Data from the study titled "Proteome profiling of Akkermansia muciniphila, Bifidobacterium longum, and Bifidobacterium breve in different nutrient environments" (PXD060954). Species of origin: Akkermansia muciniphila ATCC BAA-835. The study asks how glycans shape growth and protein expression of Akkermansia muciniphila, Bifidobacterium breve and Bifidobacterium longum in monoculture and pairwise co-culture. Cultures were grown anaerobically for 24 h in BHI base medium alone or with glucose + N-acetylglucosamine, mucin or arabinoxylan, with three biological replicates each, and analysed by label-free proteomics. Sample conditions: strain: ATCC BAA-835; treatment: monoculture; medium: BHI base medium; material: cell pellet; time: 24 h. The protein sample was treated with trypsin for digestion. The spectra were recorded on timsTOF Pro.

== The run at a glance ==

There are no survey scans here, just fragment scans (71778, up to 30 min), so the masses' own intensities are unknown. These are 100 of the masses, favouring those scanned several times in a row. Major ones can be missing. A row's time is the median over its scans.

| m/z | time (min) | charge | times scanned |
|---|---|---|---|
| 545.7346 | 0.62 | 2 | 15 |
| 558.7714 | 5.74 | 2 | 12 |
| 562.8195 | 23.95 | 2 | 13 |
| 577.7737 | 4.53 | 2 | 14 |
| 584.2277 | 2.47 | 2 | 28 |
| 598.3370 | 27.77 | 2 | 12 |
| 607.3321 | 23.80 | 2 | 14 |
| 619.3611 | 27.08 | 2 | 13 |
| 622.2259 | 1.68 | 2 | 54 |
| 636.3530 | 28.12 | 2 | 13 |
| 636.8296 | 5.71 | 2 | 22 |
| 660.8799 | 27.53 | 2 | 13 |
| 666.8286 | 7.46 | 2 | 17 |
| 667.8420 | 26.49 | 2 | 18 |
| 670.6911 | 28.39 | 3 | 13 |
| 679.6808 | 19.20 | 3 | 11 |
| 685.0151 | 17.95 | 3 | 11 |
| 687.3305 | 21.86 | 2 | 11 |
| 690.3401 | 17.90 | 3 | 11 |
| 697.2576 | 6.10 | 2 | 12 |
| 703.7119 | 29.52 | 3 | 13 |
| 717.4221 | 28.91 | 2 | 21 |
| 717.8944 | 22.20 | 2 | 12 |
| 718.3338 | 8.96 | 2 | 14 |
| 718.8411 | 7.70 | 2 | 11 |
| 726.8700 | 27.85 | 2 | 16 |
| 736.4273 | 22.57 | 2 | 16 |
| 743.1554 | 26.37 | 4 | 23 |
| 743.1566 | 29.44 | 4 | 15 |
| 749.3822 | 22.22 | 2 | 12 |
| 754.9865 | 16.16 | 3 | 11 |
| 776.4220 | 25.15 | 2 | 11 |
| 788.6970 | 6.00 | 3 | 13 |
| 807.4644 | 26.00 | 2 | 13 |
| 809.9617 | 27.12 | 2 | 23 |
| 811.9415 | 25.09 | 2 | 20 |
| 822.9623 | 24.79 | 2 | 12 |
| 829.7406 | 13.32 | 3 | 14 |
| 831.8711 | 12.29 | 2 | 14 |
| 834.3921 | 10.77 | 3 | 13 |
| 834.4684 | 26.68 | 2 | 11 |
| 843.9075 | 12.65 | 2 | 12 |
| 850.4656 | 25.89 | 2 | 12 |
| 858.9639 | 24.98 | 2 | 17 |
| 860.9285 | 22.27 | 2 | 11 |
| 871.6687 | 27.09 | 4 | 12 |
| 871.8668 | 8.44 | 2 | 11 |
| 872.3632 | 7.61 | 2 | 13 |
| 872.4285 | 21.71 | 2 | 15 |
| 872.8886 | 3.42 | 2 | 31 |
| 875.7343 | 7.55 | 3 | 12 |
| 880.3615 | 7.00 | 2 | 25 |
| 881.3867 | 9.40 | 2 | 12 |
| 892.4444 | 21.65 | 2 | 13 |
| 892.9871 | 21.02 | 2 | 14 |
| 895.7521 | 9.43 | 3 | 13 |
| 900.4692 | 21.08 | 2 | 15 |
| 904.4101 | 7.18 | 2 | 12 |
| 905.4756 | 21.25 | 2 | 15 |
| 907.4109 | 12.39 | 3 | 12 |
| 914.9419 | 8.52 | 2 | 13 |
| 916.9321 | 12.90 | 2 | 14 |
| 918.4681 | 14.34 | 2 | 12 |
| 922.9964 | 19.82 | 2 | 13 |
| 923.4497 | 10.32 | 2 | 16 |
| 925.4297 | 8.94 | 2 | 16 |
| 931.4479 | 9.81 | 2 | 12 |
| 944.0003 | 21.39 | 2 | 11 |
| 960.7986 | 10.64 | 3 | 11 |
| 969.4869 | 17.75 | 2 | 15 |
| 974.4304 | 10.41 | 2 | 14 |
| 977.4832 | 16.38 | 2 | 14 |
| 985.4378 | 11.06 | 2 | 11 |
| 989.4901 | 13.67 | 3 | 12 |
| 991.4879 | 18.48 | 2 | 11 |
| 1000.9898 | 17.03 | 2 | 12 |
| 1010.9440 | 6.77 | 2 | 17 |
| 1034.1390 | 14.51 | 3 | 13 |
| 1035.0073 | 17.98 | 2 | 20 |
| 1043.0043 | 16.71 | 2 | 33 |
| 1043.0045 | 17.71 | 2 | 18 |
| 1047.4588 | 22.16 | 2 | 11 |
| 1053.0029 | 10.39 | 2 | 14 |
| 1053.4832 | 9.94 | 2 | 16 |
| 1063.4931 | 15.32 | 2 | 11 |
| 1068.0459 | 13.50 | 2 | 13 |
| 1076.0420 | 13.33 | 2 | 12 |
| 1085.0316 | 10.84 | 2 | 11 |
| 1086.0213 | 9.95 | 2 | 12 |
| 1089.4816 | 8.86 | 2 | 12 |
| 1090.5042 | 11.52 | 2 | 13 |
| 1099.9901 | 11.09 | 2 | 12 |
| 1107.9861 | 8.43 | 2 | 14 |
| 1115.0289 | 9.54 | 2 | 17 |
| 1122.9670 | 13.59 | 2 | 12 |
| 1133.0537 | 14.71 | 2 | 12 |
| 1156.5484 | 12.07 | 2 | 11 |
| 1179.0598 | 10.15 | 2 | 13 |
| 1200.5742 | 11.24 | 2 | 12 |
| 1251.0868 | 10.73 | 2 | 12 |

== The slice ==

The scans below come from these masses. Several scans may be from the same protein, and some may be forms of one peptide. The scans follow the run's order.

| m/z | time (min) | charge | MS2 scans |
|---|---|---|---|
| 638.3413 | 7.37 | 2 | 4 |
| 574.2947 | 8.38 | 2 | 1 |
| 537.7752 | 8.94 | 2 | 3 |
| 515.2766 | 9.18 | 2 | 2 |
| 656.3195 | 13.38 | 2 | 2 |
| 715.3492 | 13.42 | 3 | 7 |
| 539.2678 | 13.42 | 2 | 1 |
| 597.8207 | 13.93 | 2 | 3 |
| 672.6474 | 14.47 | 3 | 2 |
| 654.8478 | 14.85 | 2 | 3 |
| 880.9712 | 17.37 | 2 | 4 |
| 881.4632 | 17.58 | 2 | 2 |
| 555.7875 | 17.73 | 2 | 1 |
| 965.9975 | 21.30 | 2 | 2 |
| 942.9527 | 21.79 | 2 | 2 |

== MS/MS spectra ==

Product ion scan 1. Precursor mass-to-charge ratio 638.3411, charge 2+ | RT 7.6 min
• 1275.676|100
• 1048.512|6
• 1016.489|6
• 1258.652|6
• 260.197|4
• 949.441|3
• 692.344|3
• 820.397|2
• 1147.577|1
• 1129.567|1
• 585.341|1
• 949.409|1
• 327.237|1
Identified fragments: 260.197 -> y(2), 327.237 -> b(3), 692.344 -> y(6), 820.397 -> y(7), 949.441 -> y(8), 1016.489 -> b(9), 1048.512 -> y(9), 1129.567 -> b(10), 1147.577 -> y(10), 1275.676 -> precursor
Peptide: KVVEQSTEDIK (confident, 99%)

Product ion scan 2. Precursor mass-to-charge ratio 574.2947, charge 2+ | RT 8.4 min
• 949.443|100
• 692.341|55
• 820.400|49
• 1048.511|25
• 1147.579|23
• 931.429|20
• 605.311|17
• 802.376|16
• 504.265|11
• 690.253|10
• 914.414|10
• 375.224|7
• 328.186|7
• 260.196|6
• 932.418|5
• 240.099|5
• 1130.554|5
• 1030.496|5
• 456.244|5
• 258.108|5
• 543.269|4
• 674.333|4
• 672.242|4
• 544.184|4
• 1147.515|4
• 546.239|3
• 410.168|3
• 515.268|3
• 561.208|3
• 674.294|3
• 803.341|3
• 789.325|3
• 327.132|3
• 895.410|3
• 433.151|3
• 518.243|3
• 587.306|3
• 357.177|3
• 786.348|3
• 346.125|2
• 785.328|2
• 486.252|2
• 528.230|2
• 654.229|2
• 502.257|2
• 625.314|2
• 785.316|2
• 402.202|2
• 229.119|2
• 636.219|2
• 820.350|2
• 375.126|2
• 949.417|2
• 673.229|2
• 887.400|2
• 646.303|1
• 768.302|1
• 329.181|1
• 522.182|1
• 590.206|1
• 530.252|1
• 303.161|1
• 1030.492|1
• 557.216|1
Against scan 1, this peptide measures about 128.09 Da lighter. Recurring here: that scan's y(2), y(6), y(7), y(8) and y(9).
Identified fragments: 229.119 -> int VE, 240.099 -> int EQ-H2O, 258.108 -> int EQ, 260.196 -> y(2), 303.161 -> y(5)++, 328.186 -> b(3), 346.125 -> int TED, 357.177 -> int VEQ, 375.224 -> y(3), 433.151 -> int STED, 456.244 -> b(4), 486.252 -> y(4)-H2O, 504.265 -> y(4), 587.306 -> y(5)-H2O, 605.311 -> y(5), 674.333 -> y(6)-H2O, 692.341 -> y(6), 820.400 -> y(7), 931.429 -> y(8)-H2O, 932.418 -> y(8)-NH3, 949.443 -> y(8), 1030.496 -> y(9)-H2O, 1048.511 -> y(9), 1147.579 -> precursor
Peptide: VVEQSTEDIK (confident, 99%)

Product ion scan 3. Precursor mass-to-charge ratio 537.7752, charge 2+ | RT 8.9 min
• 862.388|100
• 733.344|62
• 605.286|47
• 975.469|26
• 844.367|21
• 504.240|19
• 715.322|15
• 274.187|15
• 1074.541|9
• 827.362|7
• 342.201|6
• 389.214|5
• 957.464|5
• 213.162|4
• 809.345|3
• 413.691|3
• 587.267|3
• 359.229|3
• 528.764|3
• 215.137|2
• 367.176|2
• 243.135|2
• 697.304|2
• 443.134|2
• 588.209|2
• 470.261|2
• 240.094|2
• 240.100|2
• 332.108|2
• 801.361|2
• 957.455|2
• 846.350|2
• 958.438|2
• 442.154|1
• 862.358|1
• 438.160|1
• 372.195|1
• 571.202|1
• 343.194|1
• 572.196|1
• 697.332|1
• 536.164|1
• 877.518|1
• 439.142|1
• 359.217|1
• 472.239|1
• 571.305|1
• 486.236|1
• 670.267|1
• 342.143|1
Identified fragments: 213.162 -> b(2), 215.137 -> int LE-CO, 243.135 -> int LE, 274.187 -> y(2), 332.108 -> int TDD, 342.201 -> b(3), 367.176 -> y(6)++, 389.214 -> y(3), 470.261 -> b(4), 472.239 -> int LEQT, 504.240 -> y(4), 528.764 -> precursor-H2O++, 571.305 -> b(5), 605.286 -> y(5), 733.344 -> y(6), 801.361 -> b(7), 862.388 -> y(7), 957.464 -> y(8)-H2O, 958.438 -> y(8)-NH3, 975.469 -> y(8), 1074.541 -> precursor
Peptide: VLEQTDDVR (confident, 99%)

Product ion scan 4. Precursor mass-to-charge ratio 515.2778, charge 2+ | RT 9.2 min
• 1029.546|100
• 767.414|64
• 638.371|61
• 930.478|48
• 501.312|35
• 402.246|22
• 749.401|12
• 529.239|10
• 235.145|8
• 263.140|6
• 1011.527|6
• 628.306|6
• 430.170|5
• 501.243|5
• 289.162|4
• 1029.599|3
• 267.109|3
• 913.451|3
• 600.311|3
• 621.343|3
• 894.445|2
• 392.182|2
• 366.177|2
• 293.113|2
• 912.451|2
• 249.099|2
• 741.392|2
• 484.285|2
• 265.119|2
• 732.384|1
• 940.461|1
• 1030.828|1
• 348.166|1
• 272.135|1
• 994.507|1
Identified fragments: 235.145 -> a(2), 249.099 -> int EH-H2O, 263.140 -> b(2), 265.119 -> int YE-CO, 267.109 -> int EH, 272.135 -> y(2)-NH3, 289.162 -> y(2), 293.113 -> int YE, 348.166 -> int EHV-H2O, 366.177 -> int EHV, 392.182 -> b(3), 402.246 -> y(3), 430.170 -> int YEH, 484.285 -> y(4)-NH3, 501.243 -> a(4), 501.312 -> y(4), 529.239 -> b(4), 600.311 -> a(5), 621.343 -> y(5)-NH3, 628.306 -> b(5), 638.371 -> y(5), 741.392 -> b(6), 749.401 -> y(6)-H2O, 767.414 -> y(6), 913.451 -> y(7)-NH3, 930.478 -> y(7), 1029.546 -> precursor
Peptide: VYEHVLNR (confident, 99%)

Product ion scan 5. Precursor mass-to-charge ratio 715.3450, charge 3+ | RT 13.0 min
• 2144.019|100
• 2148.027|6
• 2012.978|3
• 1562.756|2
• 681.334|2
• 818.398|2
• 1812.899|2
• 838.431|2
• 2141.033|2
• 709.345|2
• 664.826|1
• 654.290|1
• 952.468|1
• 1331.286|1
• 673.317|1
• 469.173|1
Identified fragments: 654.290 -> b(11)++, 681.334 -> b(6), 709.345 -> precursor-H2O+++, 818.398 -> b(7), 838.431 -> y(13)++, 952.468 -> y(7), 1562.756 -> y(12), 1812.899 -> y(14), 2012.978 -> y(16), 2144.019 -> precursor
Peptide: MAEHIVHLC[+57.0215]TDEELYRK (fairly confident, 90%)

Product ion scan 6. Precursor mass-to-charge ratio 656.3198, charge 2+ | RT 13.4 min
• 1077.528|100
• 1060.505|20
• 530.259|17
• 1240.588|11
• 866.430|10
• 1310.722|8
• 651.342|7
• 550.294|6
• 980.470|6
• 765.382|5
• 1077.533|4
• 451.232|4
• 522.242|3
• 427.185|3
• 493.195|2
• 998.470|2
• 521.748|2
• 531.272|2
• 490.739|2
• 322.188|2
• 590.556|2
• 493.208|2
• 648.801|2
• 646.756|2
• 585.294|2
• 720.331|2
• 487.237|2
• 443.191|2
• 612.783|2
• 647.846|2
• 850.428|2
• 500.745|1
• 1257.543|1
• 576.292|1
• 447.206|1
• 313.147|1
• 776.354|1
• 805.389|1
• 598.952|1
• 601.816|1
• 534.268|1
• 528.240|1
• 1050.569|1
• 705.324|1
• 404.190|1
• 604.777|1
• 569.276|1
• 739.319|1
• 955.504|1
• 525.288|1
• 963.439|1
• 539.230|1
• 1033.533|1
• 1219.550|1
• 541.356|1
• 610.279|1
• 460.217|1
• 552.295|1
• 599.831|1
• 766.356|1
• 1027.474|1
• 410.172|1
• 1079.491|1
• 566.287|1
Identified fragments: 313.147 -> int PNT, 322.188 -> y(2), 451.232 -> y(3), 490.739 -> y(8)++, 528.240 -> int PNTNT, 530.259 -> y(9)-H2O++, 550.294 -> y(4), 651.342 -> y(5), 765.382 -> y(6), 866.430 -> y(7), 963.439 -> y(8)-NH3, 980.470 -> y(8), 1060.505 -> y(9)-NH3, 1077.533 -> y(9), 1240.588 -> y(10)
Peptide: AYPNTNTVEFR (confident, 99%)

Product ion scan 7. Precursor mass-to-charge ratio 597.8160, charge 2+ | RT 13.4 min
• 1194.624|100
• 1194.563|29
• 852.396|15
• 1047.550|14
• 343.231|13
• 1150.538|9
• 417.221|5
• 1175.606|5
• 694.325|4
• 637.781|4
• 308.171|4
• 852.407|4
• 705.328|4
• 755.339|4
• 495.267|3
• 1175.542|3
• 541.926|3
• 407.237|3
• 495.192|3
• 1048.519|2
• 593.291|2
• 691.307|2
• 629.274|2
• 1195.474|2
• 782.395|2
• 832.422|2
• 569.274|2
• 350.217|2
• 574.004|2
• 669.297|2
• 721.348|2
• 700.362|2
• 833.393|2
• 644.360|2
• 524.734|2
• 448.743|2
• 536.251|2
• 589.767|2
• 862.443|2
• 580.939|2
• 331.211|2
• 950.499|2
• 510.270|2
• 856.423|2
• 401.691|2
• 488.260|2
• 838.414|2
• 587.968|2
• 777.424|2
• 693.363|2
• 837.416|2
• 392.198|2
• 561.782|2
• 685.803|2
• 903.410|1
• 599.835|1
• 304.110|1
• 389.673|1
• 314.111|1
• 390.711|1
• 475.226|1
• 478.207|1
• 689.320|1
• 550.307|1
Identified fragments: 343.231 -> y(3), 475.226 -> b(9)++, 495.267 -> b(4), 700.362 -> y(7), 837.416 -> y(8), 838.414 -> y(8) isotope, 852.396 -> b(8), 950.499 -> y(9), 1047.550 -> y(10), 1048.519 -> b(10), 1194.624 -> precursor
Peptide: FPIHNGADPVK (confident, 99%)

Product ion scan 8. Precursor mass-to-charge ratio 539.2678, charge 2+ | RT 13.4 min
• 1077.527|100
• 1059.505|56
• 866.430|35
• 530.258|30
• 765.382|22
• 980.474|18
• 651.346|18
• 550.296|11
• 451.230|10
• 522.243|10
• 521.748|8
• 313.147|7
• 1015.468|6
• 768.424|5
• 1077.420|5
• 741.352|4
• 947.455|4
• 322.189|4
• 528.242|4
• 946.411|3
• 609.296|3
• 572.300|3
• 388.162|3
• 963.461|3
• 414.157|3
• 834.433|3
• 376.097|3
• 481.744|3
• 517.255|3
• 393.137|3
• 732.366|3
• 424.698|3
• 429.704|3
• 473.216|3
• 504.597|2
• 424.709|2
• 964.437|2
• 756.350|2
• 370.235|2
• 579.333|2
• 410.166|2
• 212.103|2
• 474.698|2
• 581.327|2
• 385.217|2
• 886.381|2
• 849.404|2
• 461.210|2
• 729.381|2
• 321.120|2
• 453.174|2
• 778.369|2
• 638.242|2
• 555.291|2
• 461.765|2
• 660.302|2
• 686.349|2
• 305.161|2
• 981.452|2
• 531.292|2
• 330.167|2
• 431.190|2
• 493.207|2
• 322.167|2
Against scan 6, the neutral mass is about 234.10 Da lighter. Shared peaks include scan 6's y(2), y(3), y(4), y(5), y(6), y(7) and y(8).
Identified fragments: 212.103 -> b(2), 305.161 -> y(2)-NH3, 313.147 -> b(3), 322.189 -> y(2), 330.167 -> int TVE, 410.166 -> b(4)-NH3, 424.709 -> y(7)-H2O++, 431.190 -> int NTNT, 451.230 -> y(3), 481.744 -> y(8)-H2O++, 528.242 -> b(5), 530.258 -> precursor-H2O++, 550.296 -> y(4), 609.296 -> b(6)-H2O, 651.346 -> y(5), 756.350 -> b(7), 765.382 -> y(6), 849.404 -> y(7)-NH3, 866.430 -> y(7), 886.381 -> b(8)-NH3, 963.461 -> y(8)-NH3, 980.474 -> y(8), 1077.527 -> precursor
Peptide: PNTNTVEFR (confident, 99%)

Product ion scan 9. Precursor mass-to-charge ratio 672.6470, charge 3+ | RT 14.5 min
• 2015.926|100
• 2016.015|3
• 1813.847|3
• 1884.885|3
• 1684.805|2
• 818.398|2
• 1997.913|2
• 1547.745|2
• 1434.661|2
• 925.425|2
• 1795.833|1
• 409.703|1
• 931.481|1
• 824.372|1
Compared with scan 5, the neutral mass is about 128.09 Da lighter. Shared peaks include scan 5's b(7). Shifted by that mass: scan 5's y(7) to 824.372 (y(6) here), y(12) to 1434.661 (y(11) here), y(14) to 1684.805 (y(13) here), y(16) to 1884.885 (y(15) here).
Identified fragments: 409.703 -> b(7)++, 818.398 -> b(7), 824.372 -> y(6), 925.425 -> y(7), 931.481 -> b(8), 1434.661 -> y(11), 1547.745 -> y(12), 1684.805 -> y(13), 1795.833 -> y(14)-H2O, 1813.847 -> y(14), 1884.885 -> y(15), 2015.926 -> precursor
Peptide: MAEHIVHLC[+57.0215]TDEELYR (confident, 99%)

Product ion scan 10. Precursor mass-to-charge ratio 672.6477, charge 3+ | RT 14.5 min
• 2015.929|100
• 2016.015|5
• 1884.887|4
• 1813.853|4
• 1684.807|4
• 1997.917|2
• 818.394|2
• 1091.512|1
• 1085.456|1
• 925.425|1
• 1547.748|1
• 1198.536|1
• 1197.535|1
The same precursor as scan 9 and at about the same time. The peaks in common include that scan's b(7), y(7), y(12), y(13), y(14) and y(15).
Identified fragments: 818.394 -> b(7), 925.425 -> y(7), 1085.456 -> y(8), 1091.512 -> b(9), 1198.536 -> y(9), 1547.748 -> y(12), 1684.807 -> y(13), 1813.853 -> y(14), 1884.887 -> y(15), 2015.929 -> precursor
Peptide: MAEHIVHLC[+57.0215]TDEELYR (fairly confident, 90%)

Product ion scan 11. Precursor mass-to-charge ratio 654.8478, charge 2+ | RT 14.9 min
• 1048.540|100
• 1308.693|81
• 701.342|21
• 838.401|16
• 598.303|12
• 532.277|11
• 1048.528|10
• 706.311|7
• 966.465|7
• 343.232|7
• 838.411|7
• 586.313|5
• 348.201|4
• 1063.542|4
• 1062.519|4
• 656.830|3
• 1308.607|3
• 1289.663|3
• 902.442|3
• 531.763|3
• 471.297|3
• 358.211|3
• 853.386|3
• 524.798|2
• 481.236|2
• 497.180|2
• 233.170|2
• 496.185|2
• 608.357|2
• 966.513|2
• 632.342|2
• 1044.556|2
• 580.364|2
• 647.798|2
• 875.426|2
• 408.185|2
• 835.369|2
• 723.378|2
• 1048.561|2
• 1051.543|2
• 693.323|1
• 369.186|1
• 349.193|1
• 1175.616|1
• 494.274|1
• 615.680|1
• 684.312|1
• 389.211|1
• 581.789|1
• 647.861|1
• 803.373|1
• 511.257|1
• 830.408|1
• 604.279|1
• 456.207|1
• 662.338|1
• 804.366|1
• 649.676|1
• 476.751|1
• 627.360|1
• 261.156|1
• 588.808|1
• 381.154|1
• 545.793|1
Identified fragments: 261.156 -> b(2), 343.232 -> y(3), 348.201 -> int PIH, 358.211 -> b(3), 471.297 -> b(4), 581.789 -> b(11)++, 586.313 -> y(6), 598.303 -> y(11)++, 608.357 -> b(5), 684.312 -> y(7)-NH3, 701.342 -> y(7), 723.378 -> b(6), 838.401 -> y(8), 966.465 -> b(9), 1048.540 -> y(10), 1308.693 -> precursor
Peptide: IFPIHN[+0.9840]GADPVK (confident, 99%)

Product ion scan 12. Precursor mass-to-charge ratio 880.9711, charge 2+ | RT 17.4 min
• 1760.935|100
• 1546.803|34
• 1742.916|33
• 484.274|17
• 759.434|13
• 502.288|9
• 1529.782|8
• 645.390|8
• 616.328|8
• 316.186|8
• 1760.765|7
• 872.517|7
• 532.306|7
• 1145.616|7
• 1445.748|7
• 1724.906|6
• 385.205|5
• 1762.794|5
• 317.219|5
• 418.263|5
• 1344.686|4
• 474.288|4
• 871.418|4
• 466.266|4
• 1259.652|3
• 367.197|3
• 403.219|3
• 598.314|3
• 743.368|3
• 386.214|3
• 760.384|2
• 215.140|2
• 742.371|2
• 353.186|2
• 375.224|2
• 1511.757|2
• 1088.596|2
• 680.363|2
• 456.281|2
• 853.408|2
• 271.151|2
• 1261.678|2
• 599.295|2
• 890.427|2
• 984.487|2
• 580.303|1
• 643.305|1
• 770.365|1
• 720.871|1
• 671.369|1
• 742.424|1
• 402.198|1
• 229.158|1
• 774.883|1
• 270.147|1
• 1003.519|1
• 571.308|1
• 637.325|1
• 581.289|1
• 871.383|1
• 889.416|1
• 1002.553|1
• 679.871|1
Identified fragments: 215.140 -> b(2), 316.186 -> b(3), 317.219 -> y(3), 375.224 -> a(4), 385.205 -> b(4)-H2O, 402.198 -> int TSVN, 403.219 -> b(4), 418.263 -> y(4), 474.288 -> a(5), 484.274 -> b(5)-H2O, 502.288 -> b(5), 532.306 -> y(5), 598.314 -> b(6)-H2O, 599.295 -> b(6)-NH3, 616.328 -> b(6), 645.390 -> y(6), 679.871 -> y(13)++, 742.371 -> b(8)-H2O, 743.368 -> b(8)-NH3, 759.434 -> y(7), 760.384 -> b(8), 871.418 -> b(9)-H2O, 872.517 -> y(8), 889.416 -> b(9), 984.487 -> b(10)-H2O, 1088.596 -> y(10), 1145.616 -> y(11), 1259.652 -> y(12), 1445.748 -> y(14), 1529.782 -> y(15)-NH3, 1546.803 -> y(15), 1760.935 -> precursor
Peptide: TITSVNGSELNLNTGLK (confident, 99%)

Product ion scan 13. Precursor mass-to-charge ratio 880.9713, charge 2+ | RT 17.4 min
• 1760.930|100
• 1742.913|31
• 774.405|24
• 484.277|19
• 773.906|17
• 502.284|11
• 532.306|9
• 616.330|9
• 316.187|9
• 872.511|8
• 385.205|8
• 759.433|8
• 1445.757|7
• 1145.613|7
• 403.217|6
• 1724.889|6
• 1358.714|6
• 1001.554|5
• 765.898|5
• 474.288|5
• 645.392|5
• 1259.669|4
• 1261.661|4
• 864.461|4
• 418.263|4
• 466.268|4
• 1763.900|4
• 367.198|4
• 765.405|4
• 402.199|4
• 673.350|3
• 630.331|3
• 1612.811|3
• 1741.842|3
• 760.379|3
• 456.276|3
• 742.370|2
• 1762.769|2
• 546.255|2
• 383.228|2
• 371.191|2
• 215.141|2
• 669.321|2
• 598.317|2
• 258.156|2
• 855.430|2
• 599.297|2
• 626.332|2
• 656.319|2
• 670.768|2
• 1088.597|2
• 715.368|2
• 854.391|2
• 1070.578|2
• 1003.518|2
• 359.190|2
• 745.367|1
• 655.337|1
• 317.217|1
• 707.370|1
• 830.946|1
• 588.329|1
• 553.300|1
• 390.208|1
Same precursor as scan 12 and at about the same time. Shared peaks include that scan's y(5), y(6), y(7), y(8), y(10), y(11), y(12) and y(14).
Identified fragments: 215.141 -> b(2), 316.187 -> b(3), 317.217 -> y(3), 385.205 -> b(4)-H2O, 402.199 -> int TSVN, 403.217 -> b(4), 418.263 -> y(4), 474.288 -> a(5), 484.277 -> b(5)-H2O, 502.284 -> b(5), 532.306 -> y(5), 598.317 -> b(6)-H2O, 599.297 -> b(6)-NH3, 616.330 -> b(6), 630.331 -> y(12)++, 645.392 -> y(6), 655.337 -> b(7)-H2O, 656.319 -> b(7)-NH3, 673.350 -> b(7), 742.370 -> b(8)-H2O, 759.433 -> y(7), 760.379 -> b(8), 765.405 -> y(15)-NH3++, 773.906 -> y(15)++, 774.405 -> y(15)++ isotope, 872.511 -> y(8), 1001.554 -> y(9), 1070.578 -> y(10)-H2O, 1088.597 -> y(10), 1145.613 -> y(11), 1259.669 -> y(12), 1358.714 -> y(13), 1445.757 -> y(14), 1760.930 -> precursor
Peptide: TITSVNGSELNLNTGLK (confident, 99%)

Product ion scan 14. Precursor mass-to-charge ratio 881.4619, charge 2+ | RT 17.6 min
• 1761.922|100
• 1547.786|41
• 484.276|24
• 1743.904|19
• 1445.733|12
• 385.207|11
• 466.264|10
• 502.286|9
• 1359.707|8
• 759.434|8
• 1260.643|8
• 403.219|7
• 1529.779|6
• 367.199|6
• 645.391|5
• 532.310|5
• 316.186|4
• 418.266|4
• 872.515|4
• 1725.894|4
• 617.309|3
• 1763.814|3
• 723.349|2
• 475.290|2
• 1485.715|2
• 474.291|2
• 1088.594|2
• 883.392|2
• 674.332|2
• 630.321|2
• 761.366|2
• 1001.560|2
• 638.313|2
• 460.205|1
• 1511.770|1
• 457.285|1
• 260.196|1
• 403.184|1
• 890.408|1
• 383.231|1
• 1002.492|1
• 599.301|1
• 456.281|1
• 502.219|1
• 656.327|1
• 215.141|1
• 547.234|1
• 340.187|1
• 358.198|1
Relative to scan 13, the neutral mass is about 0.98 Da heavier. Shared peaks include that scan's b(5), y(4), y(5), y(6), y(7), y(8), y(9) and y(10). Moved by the same mass: that scan's b(6) to 617.309, b(7) to 674.332, b(8) to 761.366, y(12) to 1260.643, y(13) to 1359.707.
Identified fragments: 215.141 -> b(2), 260.196 -> y(2), 316.186 -> b(3), 385.207 -> b(4)-H2O, 403.184 -> int TSVN[+0.9840], 403.219 -> b(4), 418.266 -> y(4), 474.291 -> a(5), 484.276 -> b(5)-H2O, 502.286 -> b(5), 532.310 -> y(5), 599.301 -> b(6)-H2O, 617.309 -> b(6), 645.391 -> y(6), 656.327 -> b(7)-H2O, 674.332 -> b(7), 759.434 -> y(7), 761.366 -> b(8), 872.515 -> y(8), 890.408 -> b(9), 1001.560 -> y(9), 1088.594 -> y(10), 1260.643 -> y(12), 1359.707 -> y(13), 1485.715 -> b(15)-NH3, 1529.779 -> y(15)-H2O, 1547.786 -> y(15), 1761.922 -> precursor
Peptide: TITSVN[+0.9840]GSELNLNTGLK (confident, 99%)

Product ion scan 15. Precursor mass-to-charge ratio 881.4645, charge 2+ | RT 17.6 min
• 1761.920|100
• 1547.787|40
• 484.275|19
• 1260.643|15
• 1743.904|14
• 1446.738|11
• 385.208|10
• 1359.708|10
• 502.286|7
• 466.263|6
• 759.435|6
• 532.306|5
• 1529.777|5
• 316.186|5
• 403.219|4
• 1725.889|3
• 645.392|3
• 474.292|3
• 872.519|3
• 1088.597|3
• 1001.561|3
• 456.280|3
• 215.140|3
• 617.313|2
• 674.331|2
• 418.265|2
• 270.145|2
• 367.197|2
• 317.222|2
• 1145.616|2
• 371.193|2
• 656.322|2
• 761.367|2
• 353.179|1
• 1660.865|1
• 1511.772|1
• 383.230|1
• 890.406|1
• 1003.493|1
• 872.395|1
The same precursor as scan 14 and at about the same time. The peaks in common include that scan's y(6), y(7), y(8), y(9), y(10), y(12), y(13) and y(15).
Identified fragments: 215.140 -> b(2), 316.186 -> b(3), 317.222 -> y(3), 385.208 -> b(4)-H2O, 403.219 -> b(4), 418.265 -> y(4), 474.292 -> a(5), 484.275 -> b(5)-H2O, 502.286 -> b(5), 532.306 -> y(5), 617.313 -> b(6), 645.392 -> y(6), 656.322 -> b(7)-H2O, 674.331 -> b(7), 759.435 -> y(7), 761.367 -> b(8), 872.395 -> b(9)-H2O, 872.519 -> y(8), 890.406 -> b(9), 1001.561 -> y(9), 1003.493 -> b(10), 1088.597 -> y(10), 1145.616 -> y(11), 1260.643 -> y(12), 1359.708 -> y(13), 1446.738 -> y(14), 1529.777 -> y(15)-H2O, 1547.787 -> y(15), 1660.865 -> y(16), 1761.920 -> precursor
Peptide: TITSVN[+0.9840]GSELNLNTGLK (confident, 99%)

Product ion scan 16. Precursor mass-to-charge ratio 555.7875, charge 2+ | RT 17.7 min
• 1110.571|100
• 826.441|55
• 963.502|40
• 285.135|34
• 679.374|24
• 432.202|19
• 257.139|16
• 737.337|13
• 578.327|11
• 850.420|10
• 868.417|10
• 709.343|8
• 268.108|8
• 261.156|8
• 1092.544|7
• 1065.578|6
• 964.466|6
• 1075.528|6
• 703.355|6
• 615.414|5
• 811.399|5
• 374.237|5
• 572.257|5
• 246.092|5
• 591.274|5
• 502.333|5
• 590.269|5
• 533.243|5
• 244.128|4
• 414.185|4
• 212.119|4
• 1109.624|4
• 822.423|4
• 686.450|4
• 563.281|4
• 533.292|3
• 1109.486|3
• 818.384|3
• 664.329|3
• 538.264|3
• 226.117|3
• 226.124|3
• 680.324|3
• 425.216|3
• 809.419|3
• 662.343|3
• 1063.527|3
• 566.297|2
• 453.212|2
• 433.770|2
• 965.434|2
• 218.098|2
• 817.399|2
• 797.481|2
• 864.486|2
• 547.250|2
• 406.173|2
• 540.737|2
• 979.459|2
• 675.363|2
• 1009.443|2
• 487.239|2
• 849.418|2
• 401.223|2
Identified fragments: 244.128 -> y(2)-NH3, 257.139 -> a(2), 261.156 -> y(2), 285.135 -> b(2), 374.237 -> y(3), 414.185 -> b(3)-H2O, 432.202 -> b(3), 453.212 -> int FTGF, 533.243 -> b(4), 572.257 -> b(5)-H2O, 578.327 -> y(5), 590.269 -> b(5), 662.343 -> y(6)-NH3, 679.374 -> y(6), 709.343 -> a(6), 737.337 -> b(6), 809.419 -> y(7)-NH3, 822.423 -> a(7), 826.441 -> y(7), 850.420 -> b(7), 963.502 -> y(8), 964.466 -> b(8), 1110.571 -> precursor
Peptide: FHFTGFLNK (confident, 99%)

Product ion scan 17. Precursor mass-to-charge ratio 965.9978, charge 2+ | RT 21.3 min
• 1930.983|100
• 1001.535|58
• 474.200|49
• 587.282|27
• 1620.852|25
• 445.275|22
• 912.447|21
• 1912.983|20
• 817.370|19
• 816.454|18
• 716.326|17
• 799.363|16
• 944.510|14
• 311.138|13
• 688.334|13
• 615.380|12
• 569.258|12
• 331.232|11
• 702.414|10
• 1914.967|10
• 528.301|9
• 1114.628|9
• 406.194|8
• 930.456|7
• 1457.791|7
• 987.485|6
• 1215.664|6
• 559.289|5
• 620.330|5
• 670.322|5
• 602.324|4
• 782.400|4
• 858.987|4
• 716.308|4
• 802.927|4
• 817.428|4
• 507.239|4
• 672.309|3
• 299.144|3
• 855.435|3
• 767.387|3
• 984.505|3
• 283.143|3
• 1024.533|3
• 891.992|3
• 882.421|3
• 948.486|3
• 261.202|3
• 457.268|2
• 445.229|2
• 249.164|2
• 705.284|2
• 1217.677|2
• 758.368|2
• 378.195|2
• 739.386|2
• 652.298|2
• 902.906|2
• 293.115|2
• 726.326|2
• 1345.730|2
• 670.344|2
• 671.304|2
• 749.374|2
Identified fragments: 283.143 -> a(2), 311.138 -> b(2), 331.232 -> y(3), 406.194 -> int YLE, 445.275 -> y(4), 457.268 -> int LETL, 474.200 -> b(3), 507.239 -> int YLET, 559.289 -> a(4), 569.258 -> int YYLE, 587.282 -> b(4), 615.380 -> y(6), 688.334 -> a(5), 702.414 -> y(7), 716.326 -> b(5), 799.363 -> b(6)-H2O, 816.454 -> y(8), 817.370 -> b(6), 912.447 -> b(7)-H2O, 930.456 -> b(7), 944.510 -> y(9), 984.505 -> y(10)-NH3, 987.485 -> b(8), 1001.535 -> y(10), 1215.664 -> y(12), 1457.791 -> y(14), 1620.852 -> y(15), 1930.983 -> precursor
Peptide: FYYLETLGQNSGINAIK (confident, 99%)

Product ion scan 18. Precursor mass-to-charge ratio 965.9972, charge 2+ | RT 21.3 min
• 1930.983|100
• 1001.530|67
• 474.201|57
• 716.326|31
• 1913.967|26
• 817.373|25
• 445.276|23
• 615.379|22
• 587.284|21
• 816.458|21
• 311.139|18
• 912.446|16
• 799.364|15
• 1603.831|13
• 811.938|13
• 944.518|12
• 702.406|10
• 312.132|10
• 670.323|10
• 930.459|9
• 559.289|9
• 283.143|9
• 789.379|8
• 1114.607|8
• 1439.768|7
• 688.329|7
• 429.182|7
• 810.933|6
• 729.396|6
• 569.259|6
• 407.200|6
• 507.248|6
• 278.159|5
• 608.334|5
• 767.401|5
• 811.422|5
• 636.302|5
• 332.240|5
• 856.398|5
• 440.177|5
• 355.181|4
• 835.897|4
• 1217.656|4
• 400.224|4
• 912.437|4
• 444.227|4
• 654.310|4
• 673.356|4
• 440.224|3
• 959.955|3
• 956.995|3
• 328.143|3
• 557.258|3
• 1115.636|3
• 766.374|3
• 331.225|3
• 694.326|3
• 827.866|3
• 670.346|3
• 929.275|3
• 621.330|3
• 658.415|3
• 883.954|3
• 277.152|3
Same precursor as scan 17 and at about the same time. Recurring here: scan 17's b(6), b(7), y(4), y(6), y(7), y(8), y(9) and y(10).
Identified fragments: 277.152 -> int YL, 283.143 -> a(2), 311.139 -> b(2), 400.224 -> y(8)-NH3++, 445.276 -> y(4), 474.201 -> b(3), 559.289 -> a(4), 569.259 -> int YYLE, 587.284 -> b(4), 608.334 -> y(12)++, 615.379 -> y(6), 688.329 -> a(5), 702.406 -> y(7), 716.326 -> b(5), 729.396 -> y(14)++, 789.379 -> a(6), 799.364 -> b(6)-H2O, 810.933 -> y(15)++, 816.458 -> y(8), 817.373 -> b(6), 883.954 -> y(16)-NH3++, 912.446 -> b(7)-H2O, 930.459 -> b(7), 944.518 -> y(9), 956.995 -> precursor-H2O++, 1001.530 -> y(10), 1114.607 -> y(11), 1439.768 -> y(14)-H2O, 1603.831 -> y(15)-NH3, 1930.983 -> precursor
Peptide: FYYLETLGQNSGINAIK (confident, 99%)

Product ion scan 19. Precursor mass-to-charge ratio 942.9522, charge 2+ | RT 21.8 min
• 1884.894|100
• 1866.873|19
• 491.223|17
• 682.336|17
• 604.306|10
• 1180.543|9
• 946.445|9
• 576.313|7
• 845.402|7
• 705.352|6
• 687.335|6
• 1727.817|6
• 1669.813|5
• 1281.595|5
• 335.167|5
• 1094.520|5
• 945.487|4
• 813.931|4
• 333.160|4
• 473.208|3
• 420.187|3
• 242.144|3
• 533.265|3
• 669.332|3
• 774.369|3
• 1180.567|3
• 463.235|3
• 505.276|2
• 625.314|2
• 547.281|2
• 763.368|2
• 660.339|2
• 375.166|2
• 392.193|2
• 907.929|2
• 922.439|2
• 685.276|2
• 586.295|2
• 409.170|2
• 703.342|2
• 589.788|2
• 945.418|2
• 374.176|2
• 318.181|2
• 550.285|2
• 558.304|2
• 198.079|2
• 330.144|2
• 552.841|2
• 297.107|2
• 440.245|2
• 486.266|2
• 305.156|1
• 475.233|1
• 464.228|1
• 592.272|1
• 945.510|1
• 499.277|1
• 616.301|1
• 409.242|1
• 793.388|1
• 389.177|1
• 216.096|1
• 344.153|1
Identified fragments: 216.096 -> b(3), 392.193 -> a(5), 409.242 -> y(3), 420.187 -> b(5), 473.208 -> b(6)-H2O, 491.223 -> b(6), 576.313 -> a(7), 586.295 -> b(7)-H2O, 604.306 -> b(7), 625.314 -> y(5), 682.336 -> y(6), 687.335 -> b(8)-H2O, 705.352 -> b(8), 774.369 -> b(9)-H2O, 845.402 -> y(7), 946.445 -> y(8), 1180.543 -> y(10), 1281.595 -> y(11), 1669.813 -> y(15), 1884.894 -> precursor
Peptide: ASGFGALTSFTYGTDYVK (confident, 99%)

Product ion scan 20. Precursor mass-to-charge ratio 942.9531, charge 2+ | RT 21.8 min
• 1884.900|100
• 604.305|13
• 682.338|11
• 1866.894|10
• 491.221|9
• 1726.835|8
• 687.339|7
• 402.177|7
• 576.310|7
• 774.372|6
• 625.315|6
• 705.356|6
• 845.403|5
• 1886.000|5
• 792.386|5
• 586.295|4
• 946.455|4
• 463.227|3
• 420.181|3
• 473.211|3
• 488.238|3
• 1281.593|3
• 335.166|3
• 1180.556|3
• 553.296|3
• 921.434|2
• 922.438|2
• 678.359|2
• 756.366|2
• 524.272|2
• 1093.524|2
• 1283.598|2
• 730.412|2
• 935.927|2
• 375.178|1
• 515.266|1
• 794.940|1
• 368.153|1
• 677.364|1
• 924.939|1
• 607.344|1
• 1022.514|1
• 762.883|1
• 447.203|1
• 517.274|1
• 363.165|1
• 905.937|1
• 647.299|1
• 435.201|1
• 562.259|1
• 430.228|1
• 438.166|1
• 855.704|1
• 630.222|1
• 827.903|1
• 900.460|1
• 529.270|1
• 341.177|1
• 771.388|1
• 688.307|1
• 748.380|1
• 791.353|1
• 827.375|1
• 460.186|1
The same precursor as scan 19 and at about the same time. Recurring here: scan 19's b(7), b(8), y(5), y(6), y(7), y(8), y(10) and y(11).
Identified fragments: 363.165 -> b(4), 402.177 -> b(5)-H2O, 420.181 -> b(5), 463.227 -> a(6), 473.211 -> b(6)-H2O, 491.221 -> b(6), 524.272 -> y(4), 576.310 -> a(7), 586.295 -> b(7)-H2O, 604.305 -> b(7), 625.315 -> y(5), 677.364 -> a(8), 682.338 -> y(6), 687.339 -> b(8)-H2O, 705.356 -> b(8), 774.372 -> b(9)-H2O, 792.386 -> b(9), 845.403 -> y(7), 921.434 -> b(10)-H2O, 922.438 -> b(10)-H2O isotope, 946.455 -> y(8), 1022.514 -> b(11)-H2O, 1093.524 -> y(9), 1180.556 -> y(10), 1281.593 -> y(11), 1726.835 -> y(16), 1884.900 -> precursor
Peptide: ASGFGALTSFTYGTDYVK (confident, 99%)

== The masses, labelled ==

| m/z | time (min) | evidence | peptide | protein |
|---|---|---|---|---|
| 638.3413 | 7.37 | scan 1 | KVVEQSTEDIK | starch synthase (B2UN72) |
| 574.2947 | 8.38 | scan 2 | VVEQSTEDIK | starch synthase (B2UN72) |
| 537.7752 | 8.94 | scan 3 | VLEQTDDVR | starch synthase (B2UN72) |
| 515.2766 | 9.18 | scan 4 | VYEHVLNR | starch synthase (B2UN72) |
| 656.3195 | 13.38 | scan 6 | AYPNTNTVEFR | Uncharacterized protein (B2UP62) |
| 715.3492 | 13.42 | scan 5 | MAEHIVHLC[+57.0215]TDEELYRK | starch synthase (B2UN72) |
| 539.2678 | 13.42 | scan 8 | PNTNTVEFR | Uncharacterized protein (B2UP62) |
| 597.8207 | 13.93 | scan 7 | FPIHNGADPVK | starch synthase (B2UN72) |
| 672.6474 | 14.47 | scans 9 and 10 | MAEHIVHLC[+57.0215]TDEELYR | starch synthase (B2UN72) |
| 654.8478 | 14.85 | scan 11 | IFPIHN[+0.9840]GADPVK | starch synthase (B2UN72) |
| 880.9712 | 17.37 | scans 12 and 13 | TITSVNGSELNLNTGLK | PEP-CTERM sorting domain-containing protein (B2UPQ7) |
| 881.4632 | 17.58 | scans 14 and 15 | TITSVN[+0.9840]GSELNLNTGLK | PEP-CTERM sorting domain-containing protein (B2UPQ7) |
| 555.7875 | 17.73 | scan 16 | FHFTGFLNK | starch synthase (B2UN72) |
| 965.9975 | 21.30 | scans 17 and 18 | FYYLETLGQNSGINAIK | Uncharacterized protein (B2UP62) |
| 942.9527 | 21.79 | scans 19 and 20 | ASGFGALTSFTYGTDYVK | PEP-CTERM sorting domain-containing protein (B2UPQ7) |

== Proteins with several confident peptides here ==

- Scans 1, 2, 3, 4, 5, 7, 9, 10, 11 and 16: 9 peptides of starch synthase (Amuc_1869, B2UN72). These scans cover residues 235-246, 281-289, 315-323, 385-411 and 425-432 of its 432 residues.
- Scans 6, 8, 17 and 18: 3 peptides of Uncharacterized protein (Amuc_2023, B2UP62). These scans cover residues 88-104 and 135-145 of its 173 residues.
- Scans 12, 13, 14, 15, 19 and 20: 2 peptides of PEP-CTERM sorting domain-containing protein (Amuc_2126, B2UPQ7). These scans cover residues 95-111 and 158-175 of its 225 residues.